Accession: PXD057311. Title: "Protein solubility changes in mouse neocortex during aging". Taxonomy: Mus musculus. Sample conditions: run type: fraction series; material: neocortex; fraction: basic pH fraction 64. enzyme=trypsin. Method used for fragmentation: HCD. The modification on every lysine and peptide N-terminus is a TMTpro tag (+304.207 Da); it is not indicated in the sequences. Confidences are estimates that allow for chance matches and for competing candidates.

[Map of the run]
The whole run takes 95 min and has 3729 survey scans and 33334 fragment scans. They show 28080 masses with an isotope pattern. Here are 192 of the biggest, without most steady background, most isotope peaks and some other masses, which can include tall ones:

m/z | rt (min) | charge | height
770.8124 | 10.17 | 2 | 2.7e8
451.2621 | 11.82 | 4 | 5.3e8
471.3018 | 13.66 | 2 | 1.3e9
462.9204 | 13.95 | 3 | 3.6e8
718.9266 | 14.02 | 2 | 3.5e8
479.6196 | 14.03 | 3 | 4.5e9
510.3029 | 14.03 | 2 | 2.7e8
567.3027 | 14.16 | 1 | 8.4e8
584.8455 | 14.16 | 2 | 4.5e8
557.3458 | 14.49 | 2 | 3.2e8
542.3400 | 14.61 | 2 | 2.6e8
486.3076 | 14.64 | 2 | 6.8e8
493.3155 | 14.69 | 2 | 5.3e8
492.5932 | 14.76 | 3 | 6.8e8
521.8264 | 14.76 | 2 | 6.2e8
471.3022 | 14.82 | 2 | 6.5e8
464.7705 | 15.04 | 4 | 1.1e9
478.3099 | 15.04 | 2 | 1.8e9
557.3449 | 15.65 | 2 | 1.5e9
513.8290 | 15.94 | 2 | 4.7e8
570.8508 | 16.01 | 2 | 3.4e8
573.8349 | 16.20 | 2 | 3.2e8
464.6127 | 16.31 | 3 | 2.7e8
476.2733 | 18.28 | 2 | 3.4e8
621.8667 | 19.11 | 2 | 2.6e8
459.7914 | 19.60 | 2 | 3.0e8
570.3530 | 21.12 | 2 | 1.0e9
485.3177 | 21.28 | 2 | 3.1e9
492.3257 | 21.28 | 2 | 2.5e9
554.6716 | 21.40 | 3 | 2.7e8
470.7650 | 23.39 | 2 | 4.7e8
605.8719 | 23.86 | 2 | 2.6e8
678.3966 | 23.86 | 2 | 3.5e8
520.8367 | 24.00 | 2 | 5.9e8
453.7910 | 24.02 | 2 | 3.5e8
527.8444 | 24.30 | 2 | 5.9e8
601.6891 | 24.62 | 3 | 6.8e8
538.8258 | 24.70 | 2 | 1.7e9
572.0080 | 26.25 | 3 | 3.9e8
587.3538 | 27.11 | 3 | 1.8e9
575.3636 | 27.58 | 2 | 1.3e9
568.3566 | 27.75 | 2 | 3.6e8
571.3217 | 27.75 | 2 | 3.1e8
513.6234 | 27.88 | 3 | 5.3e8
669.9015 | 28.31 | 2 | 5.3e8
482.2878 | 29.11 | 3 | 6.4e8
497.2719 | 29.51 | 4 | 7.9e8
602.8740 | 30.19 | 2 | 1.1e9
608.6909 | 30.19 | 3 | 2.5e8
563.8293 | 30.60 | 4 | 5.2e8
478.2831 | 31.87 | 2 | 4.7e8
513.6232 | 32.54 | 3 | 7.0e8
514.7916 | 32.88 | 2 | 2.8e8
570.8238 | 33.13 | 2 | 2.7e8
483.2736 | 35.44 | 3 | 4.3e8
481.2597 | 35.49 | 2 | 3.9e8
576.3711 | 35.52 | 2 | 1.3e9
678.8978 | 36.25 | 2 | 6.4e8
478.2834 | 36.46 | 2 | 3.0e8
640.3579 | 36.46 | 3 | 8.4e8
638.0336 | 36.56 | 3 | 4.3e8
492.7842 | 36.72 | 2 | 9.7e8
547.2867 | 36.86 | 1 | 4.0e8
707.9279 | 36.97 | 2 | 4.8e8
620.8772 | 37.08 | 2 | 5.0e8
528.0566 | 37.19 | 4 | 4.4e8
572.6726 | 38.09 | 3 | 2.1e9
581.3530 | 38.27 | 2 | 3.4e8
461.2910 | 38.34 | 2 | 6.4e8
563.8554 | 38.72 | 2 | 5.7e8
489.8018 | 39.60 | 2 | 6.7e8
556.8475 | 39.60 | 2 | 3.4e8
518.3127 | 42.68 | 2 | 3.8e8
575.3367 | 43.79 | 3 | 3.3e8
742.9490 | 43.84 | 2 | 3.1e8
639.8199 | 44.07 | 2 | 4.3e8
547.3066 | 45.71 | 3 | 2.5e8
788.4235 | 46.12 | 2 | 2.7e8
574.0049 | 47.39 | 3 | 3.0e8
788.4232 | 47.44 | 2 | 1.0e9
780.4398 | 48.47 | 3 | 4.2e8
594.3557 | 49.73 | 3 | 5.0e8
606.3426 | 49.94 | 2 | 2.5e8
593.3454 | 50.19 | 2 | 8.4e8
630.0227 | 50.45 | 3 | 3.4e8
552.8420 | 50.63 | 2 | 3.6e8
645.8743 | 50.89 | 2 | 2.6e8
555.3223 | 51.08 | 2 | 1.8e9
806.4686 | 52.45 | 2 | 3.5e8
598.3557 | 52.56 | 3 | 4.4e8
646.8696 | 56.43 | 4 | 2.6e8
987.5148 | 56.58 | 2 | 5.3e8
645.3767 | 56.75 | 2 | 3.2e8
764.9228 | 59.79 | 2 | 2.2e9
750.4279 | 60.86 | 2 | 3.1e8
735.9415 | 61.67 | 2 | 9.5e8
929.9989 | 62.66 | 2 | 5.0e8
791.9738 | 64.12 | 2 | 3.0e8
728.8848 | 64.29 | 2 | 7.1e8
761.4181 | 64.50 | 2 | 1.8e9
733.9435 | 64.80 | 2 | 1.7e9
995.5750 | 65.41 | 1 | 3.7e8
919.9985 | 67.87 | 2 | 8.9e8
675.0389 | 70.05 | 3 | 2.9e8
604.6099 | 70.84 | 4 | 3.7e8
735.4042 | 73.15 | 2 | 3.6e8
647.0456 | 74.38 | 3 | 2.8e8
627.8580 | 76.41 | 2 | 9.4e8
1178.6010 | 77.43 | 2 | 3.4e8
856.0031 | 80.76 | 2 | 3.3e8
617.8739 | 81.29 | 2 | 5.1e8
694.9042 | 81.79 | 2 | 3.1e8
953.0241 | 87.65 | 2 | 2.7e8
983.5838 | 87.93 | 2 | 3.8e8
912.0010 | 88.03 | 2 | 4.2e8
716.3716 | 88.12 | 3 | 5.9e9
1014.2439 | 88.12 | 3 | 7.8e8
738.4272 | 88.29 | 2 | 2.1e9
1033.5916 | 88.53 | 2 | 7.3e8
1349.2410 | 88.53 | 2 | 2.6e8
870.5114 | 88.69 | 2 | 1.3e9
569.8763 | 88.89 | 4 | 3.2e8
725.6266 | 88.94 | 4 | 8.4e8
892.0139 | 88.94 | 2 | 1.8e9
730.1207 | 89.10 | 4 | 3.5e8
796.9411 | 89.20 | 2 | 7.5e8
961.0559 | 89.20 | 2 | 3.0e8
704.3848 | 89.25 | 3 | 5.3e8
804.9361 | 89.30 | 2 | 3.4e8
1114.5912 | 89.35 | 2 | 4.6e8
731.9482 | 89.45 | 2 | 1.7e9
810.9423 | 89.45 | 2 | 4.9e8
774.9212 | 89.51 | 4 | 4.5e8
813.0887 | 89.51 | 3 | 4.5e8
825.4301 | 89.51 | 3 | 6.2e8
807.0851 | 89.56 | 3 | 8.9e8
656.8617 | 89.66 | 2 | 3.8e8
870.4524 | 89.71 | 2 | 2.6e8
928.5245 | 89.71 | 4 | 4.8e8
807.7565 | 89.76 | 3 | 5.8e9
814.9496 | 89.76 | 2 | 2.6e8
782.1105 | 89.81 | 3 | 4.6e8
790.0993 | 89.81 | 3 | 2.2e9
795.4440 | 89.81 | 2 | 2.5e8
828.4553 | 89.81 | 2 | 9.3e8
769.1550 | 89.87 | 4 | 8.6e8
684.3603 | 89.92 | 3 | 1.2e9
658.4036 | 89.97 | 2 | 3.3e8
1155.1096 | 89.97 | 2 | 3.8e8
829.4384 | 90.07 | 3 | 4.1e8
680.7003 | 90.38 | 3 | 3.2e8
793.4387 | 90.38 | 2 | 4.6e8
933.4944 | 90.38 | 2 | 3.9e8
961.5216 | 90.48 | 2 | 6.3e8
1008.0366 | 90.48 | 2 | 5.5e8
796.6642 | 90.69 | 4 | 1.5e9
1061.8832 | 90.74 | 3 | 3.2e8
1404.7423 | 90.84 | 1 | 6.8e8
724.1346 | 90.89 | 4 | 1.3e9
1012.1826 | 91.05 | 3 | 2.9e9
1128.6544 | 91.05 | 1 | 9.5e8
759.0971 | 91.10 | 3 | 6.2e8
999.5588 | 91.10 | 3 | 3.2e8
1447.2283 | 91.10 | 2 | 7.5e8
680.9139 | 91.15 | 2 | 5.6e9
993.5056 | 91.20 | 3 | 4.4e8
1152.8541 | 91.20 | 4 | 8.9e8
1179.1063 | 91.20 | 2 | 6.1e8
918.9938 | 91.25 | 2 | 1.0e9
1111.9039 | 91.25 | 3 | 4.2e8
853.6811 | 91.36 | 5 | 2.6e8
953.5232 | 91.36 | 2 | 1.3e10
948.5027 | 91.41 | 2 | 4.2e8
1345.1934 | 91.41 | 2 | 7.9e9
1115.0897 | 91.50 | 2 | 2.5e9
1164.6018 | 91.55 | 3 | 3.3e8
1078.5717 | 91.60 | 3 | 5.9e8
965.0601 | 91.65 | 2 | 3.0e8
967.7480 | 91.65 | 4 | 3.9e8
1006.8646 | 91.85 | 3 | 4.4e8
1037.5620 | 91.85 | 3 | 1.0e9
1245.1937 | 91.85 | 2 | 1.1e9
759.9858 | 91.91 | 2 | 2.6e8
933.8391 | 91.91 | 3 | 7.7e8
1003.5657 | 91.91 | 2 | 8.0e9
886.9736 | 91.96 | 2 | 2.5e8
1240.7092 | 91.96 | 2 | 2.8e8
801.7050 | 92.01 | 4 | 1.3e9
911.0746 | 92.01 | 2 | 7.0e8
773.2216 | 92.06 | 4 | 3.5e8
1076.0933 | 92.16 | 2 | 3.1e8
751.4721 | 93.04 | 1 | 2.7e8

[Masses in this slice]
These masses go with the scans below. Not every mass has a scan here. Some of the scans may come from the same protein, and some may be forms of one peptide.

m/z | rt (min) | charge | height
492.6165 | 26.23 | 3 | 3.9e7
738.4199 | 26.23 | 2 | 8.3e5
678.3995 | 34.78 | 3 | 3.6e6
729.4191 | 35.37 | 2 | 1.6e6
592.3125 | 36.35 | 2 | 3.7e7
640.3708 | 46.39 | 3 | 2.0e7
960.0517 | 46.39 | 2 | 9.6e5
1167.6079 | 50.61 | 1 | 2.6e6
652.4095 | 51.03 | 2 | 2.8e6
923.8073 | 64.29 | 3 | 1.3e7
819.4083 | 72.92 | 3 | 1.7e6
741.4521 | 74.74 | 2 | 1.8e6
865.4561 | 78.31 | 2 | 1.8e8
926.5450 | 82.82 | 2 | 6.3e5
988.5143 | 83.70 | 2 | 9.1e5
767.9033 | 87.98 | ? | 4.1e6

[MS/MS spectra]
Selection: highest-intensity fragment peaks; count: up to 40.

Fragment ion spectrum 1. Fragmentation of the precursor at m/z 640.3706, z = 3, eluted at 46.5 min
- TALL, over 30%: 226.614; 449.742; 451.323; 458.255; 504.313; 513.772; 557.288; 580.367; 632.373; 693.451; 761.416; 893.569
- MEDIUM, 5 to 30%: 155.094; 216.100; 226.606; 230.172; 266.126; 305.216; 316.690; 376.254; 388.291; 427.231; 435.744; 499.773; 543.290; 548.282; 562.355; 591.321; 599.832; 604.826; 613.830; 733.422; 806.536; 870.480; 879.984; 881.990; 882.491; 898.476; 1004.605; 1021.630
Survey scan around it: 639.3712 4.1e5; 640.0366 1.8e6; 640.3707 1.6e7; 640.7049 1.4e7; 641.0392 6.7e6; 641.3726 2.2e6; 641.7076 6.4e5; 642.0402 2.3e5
Best match: AQQEHQSLLEK
How sure: 99%
Protein: Kinesin-like protein KIF3A (Kif3a, P28741)
Marked peaks:
mz,ion
216.10,int. QS
266.13,int. HQ
305.22,tag ion
376.25,b1
449.74,b5++
451.32,y1
504.31,b2
513.77,b6++
548.28,b7-H2O++
557.29,b7++
562.36,y2-H2O
580.37,y2
604.83,b8-H2O++
613.83,b8++
632.37,b3
693.45,y3
733.42,a4
761.42,b4
806.54,y4
870.48,a5
893.57,y5
898.48,b5
1004.61,y6-NH3
1021.63,y6

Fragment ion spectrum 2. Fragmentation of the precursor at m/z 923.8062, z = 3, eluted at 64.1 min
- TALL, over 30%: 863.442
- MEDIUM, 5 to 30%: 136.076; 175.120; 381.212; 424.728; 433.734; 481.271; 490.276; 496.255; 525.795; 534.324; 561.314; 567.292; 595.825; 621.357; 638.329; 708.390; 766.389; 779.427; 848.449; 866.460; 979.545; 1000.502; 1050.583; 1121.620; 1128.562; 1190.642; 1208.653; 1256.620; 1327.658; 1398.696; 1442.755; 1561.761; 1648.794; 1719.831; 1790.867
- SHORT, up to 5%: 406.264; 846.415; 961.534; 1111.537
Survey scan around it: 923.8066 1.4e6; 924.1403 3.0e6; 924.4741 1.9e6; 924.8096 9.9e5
Best match: TQSSASLAASYAAQQHPQAAASYR
How sure: 99%
Protein: RNA-binding protein 14 (Rbm14, Q8C2Q3)
Marked peaks:
mz,ion
136.08,immonium Y
175.12,y1
406.26,b1
496.26,y4
534.32,b2
567.29,y5
621.36,b3
638.33,y6
708.39,b4
766.39,y7
779.43,b5
846.42,y8-NH3
848.45,b6-H2O
863.44,y8
866.46,b6
961.53,b7-H2O
979.55,b7
1000.50,y9
1050.58,b8
1111.54,y10-NH3
1121.62,b9
1128.56,y10
1190.64,b10-H2O
1208.65,b10
1256.62,y11
1327.66,y12
1398.70,y13
1442.76,b12
1561.76,y14
1648.79,y15
1719.83,y16
1790.87,y17

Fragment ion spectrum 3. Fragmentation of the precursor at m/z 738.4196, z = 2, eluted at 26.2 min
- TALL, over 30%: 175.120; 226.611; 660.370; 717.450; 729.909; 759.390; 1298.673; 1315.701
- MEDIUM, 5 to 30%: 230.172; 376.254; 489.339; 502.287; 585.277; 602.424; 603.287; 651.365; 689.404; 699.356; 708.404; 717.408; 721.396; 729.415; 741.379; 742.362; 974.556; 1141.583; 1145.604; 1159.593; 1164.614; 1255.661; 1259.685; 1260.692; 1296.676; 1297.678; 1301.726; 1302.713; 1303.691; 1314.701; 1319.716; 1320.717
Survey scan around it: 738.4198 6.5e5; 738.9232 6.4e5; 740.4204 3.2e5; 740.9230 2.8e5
Best match: ALLDQEGNRR
How sure: 99%
Protein: RAS guanyl-releasing protein 2 (Rasgrp2, Q9QUG9)
Marked peaks:
mz,ion
175.12,y1
376.25,b1
489.34,b2
502.29,y4
602.42,b3
651.37,b9++
717.45,b4
729.42,p-H2O++
729.91,p-NH3++
741.38,y6-H2O
742.36,y6-NH3
759.39,y6
974.56,b6
1301.73,b9

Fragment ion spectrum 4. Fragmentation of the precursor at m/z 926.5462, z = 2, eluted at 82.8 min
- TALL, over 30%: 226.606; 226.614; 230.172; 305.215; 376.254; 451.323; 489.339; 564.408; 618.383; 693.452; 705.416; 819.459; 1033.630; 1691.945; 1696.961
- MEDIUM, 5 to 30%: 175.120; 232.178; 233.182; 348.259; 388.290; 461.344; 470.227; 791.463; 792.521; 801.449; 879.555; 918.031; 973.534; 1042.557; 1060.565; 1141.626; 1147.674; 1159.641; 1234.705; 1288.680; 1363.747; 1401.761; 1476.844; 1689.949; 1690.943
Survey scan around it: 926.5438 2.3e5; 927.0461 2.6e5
Best match: AIESNPGSVELK
How sure: 99%
Protein: Nuclear exosome regulator NRDE2 (Nrde2, Q80XC6)
Marked peaks:
mz,ion
305.22,tag ion
348.26,a1
376.25,b1
451.32,y1
461.34,a2
470.23,int. PGSVE
489.34,b2
564.41,y2
618.38,b3
693.45,y3
705.42,b4
791.46,a5
792.52,y4
801.45,b5-H2O
819.46,b5
879.56,y5
918.03,p-NH3++
973.53,b7
1033.63,y7
1042.56,b8-H2O
1060.57,b8
1141.63,b9-H2O
1147.67,y8
1159.64,b9
1234.71,y9
1288.68,b10
1363.75,y10
1401.76,b11
1476.84,y11

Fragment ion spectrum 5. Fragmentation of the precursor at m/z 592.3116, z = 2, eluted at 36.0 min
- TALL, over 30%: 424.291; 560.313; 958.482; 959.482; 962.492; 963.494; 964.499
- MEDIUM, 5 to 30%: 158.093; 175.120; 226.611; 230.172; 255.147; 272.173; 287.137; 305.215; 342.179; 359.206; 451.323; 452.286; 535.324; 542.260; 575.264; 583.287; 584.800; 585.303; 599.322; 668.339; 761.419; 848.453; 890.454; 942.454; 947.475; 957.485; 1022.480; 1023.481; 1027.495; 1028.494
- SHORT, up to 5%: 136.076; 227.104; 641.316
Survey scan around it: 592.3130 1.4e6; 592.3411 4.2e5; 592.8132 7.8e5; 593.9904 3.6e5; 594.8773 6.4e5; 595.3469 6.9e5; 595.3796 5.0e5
Best match: FM(+15.99)PESPR
How sure: 99%
Protein: Synaptic vesicle glycoprotein 2B (Sv2b, Q8BG39) (or a close relative)
Marked peaks:
mz,ion
158.09,y1-NH3
175.12,y1
255.15,y2-NH3
272.17,y2
305.22,tag ion
342.18,y3-NH3
359.21,y3
424.29,a1
452.29,b1
535.32,b2-CH4SO
560.31,p-CH4SO++
585.30,y5
599.32,b2
668.34,y6-CH4SO
761.42,b4-CH4SO
848.45,b5-CH4SO

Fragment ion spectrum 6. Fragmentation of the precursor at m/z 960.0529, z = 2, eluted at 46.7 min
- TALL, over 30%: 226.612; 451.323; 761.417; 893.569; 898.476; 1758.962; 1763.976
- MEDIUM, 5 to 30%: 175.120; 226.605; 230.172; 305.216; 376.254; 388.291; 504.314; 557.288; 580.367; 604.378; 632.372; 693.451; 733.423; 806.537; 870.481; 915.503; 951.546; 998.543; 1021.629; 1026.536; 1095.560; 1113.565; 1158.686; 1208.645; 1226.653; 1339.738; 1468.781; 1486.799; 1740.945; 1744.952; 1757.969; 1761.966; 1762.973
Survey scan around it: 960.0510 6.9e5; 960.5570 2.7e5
The same neutral mass as scan 1, in a different charge state and at about the same time. The peaks in common include that scan's b5, b7++, y1, y2, y3, y4, y5 and y6.
Best match: AQQEHQSLLEK
How sure: 99%
Protein: Kinesin-like protein KIF3A (Kif3a, P28741)
Marked peaks:
mz,ion
305.22,tag ion
376.25,b1
451.32,y1
504.31,b2
557.29,b7++
580.37,y2
604.38,a3
632.37,b3
693.45,y3
733.42,a4
761.42,b4
806.54,y4
870.48,a5
893.57,y5
898.48,b5
951.55,p-NH3++
998.54,a6
1021.63,y6
1026.54,b6
1095.56,b7-H2O
1113.57,b7
1158.69,y7
1208.65,b8-H2O
1226.65,b8
1339.74,b9
1468.78,b10

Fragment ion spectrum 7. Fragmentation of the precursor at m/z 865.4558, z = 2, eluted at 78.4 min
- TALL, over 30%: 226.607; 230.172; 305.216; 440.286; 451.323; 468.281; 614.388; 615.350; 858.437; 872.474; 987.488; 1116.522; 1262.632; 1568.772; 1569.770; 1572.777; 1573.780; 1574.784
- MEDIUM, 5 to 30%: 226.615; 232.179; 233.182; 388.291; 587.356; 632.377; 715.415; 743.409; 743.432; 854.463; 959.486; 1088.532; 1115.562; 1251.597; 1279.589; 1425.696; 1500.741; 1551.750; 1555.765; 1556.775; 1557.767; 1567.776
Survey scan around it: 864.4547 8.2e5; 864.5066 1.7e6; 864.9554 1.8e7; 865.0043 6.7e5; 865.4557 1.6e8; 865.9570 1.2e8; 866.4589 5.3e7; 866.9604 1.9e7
Best match: YFQDEEYK
How sure: 99%
Protein: Synaptic vesicle glycoprotein 2B (Sv2b, Q8BG39)
Marked peaks:
mz,ion
305.22,tag ion
440.29,a1
451.32,y1
468.28,b1
587.36,a2
614.39,y2
615.35,b2
715.42,a3
743.41,b3
743.43,y3
854.46,y4-H2O
858.44,b4
872.47,y4
959.49,a5
987.49,b5
1088.53,a6
1115.56,y6
1116.52,b6
1251.60,a7
1262.63,y7
1279.59,b7

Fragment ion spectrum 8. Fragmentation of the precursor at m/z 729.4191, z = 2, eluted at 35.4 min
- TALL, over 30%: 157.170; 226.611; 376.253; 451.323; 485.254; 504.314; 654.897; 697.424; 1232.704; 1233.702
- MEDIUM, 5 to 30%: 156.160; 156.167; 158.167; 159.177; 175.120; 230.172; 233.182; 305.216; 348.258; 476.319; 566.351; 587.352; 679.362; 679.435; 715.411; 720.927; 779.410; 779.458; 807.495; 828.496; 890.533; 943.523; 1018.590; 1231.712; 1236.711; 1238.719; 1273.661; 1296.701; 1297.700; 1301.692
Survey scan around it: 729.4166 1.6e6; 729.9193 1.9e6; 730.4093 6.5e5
Best match: AQM(+15.99)QIDK
How sure: 90%
Protein: UPF0606 protein KIAA1549 (Kiaa1549, Q68FD9)
Marked peaks:
mz,ion
305.22,tag ion
348.26,a1
376.25,b1
451.32,y1
476.32,a2
504.31,b2
566.35,y2
587.35,b3-CH4SO
679.44,y3
697.42,p-CH4SO++
715.41,b4-CH4SO
779.41,b4
807.50,y4
828.50,b5-CH4SO
890.53,y5-CH4SO
943.52,b6-CH4SO
1018.59,y6-CH4SO

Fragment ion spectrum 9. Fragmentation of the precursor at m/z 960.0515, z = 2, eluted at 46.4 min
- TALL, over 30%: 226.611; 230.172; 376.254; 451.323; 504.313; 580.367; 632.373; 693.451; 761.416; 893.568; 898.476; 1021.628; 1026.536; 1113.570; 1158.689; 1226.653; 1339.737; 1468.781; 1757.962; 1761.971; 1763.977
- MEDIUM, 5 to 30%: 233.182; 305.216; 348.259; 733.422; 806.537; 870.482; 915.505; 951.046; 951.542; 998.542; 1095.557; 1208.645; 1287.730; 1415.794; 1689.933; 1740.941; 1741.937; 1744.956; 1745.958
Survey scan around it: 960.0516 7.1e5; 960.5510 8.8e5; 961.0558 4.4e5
The same neutral mass as scan 1, in a different charge state and at about the same time. The peaks in common include scan 1's b4, b5, y1, y2, y3, y4, y5 and y6.
Best match: AQQEHQSLLEK
How sure: 99%
Protein: Kinesin-like protein KIF3A (Kif3a, P28741)
Marked peaks:
mz,ion
305.22,tag ion
348.26,a1
376.25,b1
451.32,y1
504.31,b2
580.37,y2
632.37,b3
693.45,y3
733.42,a4
761.42,b4
806.54,y4
870.48,a5
893.57,y5
898.48,b5
951.05,p-H2O++
951.54,p-NH3++
998.54,a6
1021.63,y6
1026.54,b6
1095.56,b7-H2O
1113.57,b7
1158.69,y7
1208.65,b8-H2O
1226.65,b8
1287.73,y8
1339.74,b9
1415.79,y9
1468.78,b10

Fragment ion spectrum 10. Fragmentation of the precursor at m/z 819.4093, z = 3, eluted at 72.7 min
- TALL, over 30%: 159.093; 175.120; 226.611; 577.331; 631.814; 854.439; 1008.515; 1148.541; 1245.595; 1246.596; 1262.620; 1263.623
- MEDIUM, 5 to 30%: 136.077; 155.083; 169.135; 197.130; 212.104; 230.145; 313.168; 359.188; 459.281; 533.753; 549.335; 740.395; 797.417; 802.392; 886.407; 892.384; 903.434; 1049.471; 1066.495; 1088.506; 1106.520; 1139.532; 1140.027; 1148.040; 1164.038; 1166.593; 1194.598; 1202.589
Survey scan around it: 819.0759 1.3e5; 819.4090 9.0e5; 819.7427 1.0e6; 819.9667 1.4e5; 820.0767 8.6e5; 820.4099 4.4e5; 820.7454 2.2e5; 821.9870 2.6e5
Best match: GSQYGGPGWPVYGEEEAGRR
How sure: 99%
Protein: UPF0606 protein KIAA1549 (Kiaa1549, Q68FD9)
Marked peaks:
mz,ion
136.08,immonium Y
155.08,int. GP
159.09,immonium W
169.14,int. PV-CO
175.12,y1
197.13,int. PV
212.10,int. GGP
230.15,y4++
359.19,y6++
459.28,y4
533.75,y9++
549.34,a3
577.33,b3
631.81,y11++
740.40,b4
797.42,b5
854.44,b6
886.41,y8-NH3
903.43,y8
1008.52,b8
1049.47,y9-NH3
1066.50,y9
1148.54,y10-NH3
1166.59,a9
1194.60,b9
1245.60,y11-NH3
1246.60,y11-NH3 isotope
1262.62,y11
1263.62,y11 isotope

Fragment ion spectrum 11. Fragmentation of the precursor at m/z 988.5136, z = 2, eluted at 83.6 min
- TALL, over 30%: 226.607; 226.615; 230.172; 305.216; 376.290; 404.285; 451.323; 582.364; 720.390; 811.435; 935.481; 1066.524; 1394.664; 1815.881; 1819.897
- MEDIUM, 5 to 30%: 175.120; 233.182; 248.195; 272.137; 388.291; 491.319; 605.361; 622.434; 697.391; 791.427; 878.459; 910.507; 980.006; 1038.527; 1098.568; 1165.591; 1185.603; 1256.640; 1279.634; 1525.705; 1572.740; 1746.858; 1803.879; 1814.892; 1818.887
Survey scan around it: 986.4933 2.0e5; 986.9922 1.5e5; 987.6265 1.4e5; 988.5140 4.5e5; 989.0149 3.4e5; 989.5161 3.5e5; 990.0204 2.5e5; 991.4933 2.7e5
Best match: VSNDASGMVNDMK
How sure: 99%
Protein: Nuclear pore complex protein Nup214 (Nup214, Q80U93)
Marked peaks:
mz,ion
305.22,tag ion
376.29,a1
404.29,b1
451.32,y1
491.32,b2
582.36,y2
605.36,b3
697.39,y3
720.39,b4
791.43,b5
811.44,y4
878.46,b6
910.51,y5
935.48,b7
980.01,p-NH3++
1038.53,a8
1066.52,b8
1098.57,y7
1165.59,b9
1185.60,y8
1256.64,y9
1279.63,b10
1394.66,b11
1525.71,b12
1572.74,y12

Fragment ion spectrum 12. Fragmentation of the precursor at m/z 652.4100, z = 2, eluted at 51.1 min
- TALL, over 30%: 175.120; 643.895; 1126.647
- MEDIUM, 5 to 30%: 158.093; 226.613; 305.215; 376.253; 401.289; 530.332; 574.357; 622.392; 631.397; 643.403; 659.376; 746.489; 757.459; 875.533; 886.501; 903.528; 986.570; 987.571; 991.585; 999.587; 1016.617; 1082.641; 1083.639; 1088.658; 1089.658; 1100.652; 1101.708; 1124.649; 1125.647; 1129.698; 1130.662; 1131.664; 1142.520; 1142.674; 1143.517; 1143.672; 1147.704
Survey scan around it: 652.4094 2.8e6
Best match: AIREELLR
How sure: 99%
Protein: UPF0606 protein KIAA1549 (Kiaa1549, Q68FD9)
Marked peaks:
mz,ion
158.09,y1-NH3
175.12,y1
305.22,tag ion
376.25,b1
401.29,y3
530.33,y4
643.40,p-H2O++
643.90,p-NH3++
659.38,y5
757.46,b4-NH3
875.53,a5
886.50,b5-NH3
903.53,b5
999.59,b6-NH3
1016.62,b6
1101.71,a7
1129.70,b7

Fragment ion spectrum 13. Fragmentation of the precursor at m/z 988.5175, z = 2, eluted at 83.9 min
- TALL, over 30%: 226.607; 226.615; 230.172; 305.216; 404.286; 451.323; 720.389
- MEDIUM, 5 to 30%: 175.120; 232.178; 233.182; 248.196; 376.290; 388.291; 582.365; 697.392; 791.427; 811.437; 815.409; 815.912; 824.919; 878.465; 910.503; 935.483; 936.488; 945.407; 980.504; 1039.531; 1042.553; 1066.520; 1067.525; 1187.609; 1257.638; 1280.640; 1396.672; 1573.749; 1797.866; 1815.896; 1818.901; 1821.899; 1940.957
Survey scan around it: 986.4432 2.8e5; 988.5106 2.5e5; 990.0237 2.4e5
The same precursor as scan 11 and at about the same time. Shared peaks include scan 11's b6, b7, b8, y1, y2, y3, y4 and y5.
Best match: VSNDASGMVNDMK
How sure: 99%
Protein: Nuclear pore complex protein Nup214 (Nup214, Q80U93)
Marked peaks:
mz,ion
305.22,tag ion
376.29,a1
404.29,b1
451.32,y1
582.37,y2
697.39,y3
720.39,b4
791.43,b5
811.44,y4
878.47,b6
910.50,y5
935.48,b7
1066.52,b8

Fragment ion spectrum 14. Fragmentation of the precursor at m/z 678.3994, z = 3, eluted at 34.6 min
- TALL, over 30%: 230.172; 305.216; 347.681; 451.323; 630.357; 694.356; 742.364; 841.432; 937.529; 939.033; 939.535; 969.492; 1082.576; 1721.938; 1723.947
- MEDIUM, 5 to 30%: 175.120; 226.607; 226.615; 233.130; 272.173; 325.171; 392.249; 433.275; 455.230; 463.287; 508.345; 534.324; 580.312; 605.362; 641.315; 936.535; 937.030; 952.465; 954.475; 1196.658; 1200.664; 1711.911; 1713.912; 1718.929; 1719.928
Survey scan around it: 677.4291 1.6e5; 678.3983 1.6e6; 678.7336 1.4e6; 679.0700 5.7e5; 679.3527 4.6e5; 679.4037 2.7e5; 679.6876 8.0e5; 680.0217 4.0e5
Best match: SAAATEEEKGK
How sure: 90%
Protein: ATP-dependent RNA helicase DHX29 (Dhx29, Q6PGC1)
Marked peaks:
mz,ion
305.22,tag ion
392.25,b1
451.32,y1
463.29,b2
508.35,y2
534.32,b3
605.36,b4
Likely also present: QM(+15.99)NPYIQVTSHQNR/3 at m/z 679.35, with y1 175.12, b2 580.31, y5 641.32, b3 694.36, y6 742.36, y7 841.43, b5 954.48, y8 969.49, y9 1082.58

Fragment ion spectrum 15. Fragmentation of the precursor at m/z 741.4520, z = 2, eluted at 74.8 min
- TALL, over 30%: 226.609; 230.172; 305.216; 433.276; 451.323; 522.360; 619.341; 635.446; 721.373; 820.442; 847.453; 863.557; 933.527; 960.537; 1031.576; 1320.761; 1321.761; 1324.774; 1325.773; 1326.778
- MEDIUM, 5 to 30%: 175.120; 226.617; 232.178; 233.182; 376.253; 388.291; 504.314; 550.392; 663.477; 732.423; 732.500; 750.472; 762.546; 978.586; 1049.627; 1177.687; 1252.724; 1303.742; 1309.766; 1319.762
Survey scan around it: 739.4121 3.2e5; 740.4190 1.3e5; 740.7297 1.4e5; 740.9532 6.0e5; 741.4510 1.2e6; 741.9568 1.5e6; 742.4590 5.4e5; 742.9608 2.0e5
Best match: QADLDLAK
How sure: 99%
Protein: Sterol regulatory element-binding protein 2 (Srebf2, Q3U1N2)
Marked peaks:
mz,ion
305.22,tag ion
433.28,b1
451.32,y1
504.31,b2
522.36,y2
619.34,b3
635.45,y3
732.42,b4
750.47,y4
847.45,b5
863.56,y5
960.54,b6
978.59,y6
1031.58,b7
1049.63,y7

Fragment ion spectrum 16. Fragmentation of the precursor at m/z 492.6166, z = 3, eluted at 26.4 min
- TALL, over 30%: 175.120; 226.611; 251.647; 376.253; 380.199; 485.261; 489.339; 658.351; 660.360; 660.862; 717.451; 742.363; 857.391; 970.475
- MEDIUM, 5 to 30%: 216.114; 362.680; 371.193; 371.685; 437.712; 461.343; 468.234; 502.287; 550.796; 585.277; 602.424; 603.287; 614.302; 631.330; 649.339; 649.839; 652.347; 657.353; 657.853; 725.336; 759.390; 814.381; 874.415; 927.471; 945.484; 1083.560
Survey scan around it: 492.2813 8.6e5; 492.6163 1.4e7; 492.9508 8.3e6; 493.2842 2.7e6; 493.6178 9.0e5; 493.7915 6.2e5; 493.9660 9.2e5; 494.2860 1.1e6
The same neutral mass as scan 3, in a different charge state and at about the same time. Recurring here: scan 3's b1, b2, b3, b4, y1, y4 and y6.
Best match: ALLDQEGNRR
How sure: 99%
Protein: RAS guanyl-releasing protein 2 (Rasgrp2, Q9QUG9)
Marked peaks:
mz,ion
175.12,y1
251.65,y4++
371.19,y6-H2O++
371.69,y6-NH3++
376.25,b1
380.20,y6++
437.71,y7++
461.34,a2
485.26,y4-NH3
489.34,b2
502.29,y4
550.80,y9++
602.42,b3
614.30,y5-NH3
631.33,y5
717.45,b4
742.36,y6-NH3
759.39,y6
857.39,y7-NH3
874.42,y7
970.48,y8-NH3
1083.56,y9-NH3

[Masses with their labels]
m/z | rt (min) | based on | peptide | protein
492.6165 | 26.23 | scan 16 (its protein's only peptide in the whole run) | ALLDQEGNRR | Rasgrp2 (rests on one peptide)
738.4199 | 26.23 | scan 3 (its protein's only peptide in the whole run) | ALLDQEGNRR | Rasgrp2 (rests on one peptide)
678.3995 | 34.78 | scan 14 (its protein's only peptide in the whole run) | SAAATEEEKGK | Dhx29 (rests on one peptide)
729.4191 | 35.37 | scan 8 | AQM(+15.99)QIDK | Kiaa1549
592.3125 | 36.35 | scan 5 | FM(+15.99)PESPR | Sv2b (or a close relative)
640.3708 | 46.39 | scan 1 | AQQEHQSLLEK | Kif3a
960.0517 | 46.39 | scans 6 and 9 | AQQEHQSLLEK | Kif3a
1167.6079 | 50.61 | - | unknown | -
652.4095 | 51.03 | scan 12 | AIREELLR | Kiaa1549
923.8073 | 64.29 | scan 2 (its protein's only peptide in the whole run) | TQSSASLAASYAAQQHPQAAASYR | Rbm14 (rests on one peptide)
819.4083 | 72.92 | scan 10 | GSQYGGPGWPVYGEEEAGRR | Kiaa1549
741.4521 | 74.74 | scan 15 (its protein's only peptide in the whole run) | QADLDLAK | Srebf2 (rests on one peptide)
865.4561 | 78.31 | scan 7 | YFQDEEYK | Sv2b
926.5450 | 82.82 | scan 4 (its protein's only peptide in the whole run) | AIESNPGSVELK | Nrde2 (rests on one peptide)
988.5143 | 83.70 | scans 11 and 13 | VSNDASGMVNDMK | Nup214
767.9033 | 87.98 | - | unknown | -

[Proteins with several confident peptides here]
- Scans 5 and 7: 2 peptides of Synaptic vesicle glycoprotein 2B (Sv2b, Q8BG39). These scans cover residues 296-302 and 417-424 of its 683 residues. 1 of the peptides could also come from a close relative.
- Scans 8, 10 and 12: 3 peptides of UPF0606 protein KIAA1549 (Kiaa1549, Q68FD9). These scans cover residues 1557-1563, 1835-1854 and 1920-1927 of its 1940 residues.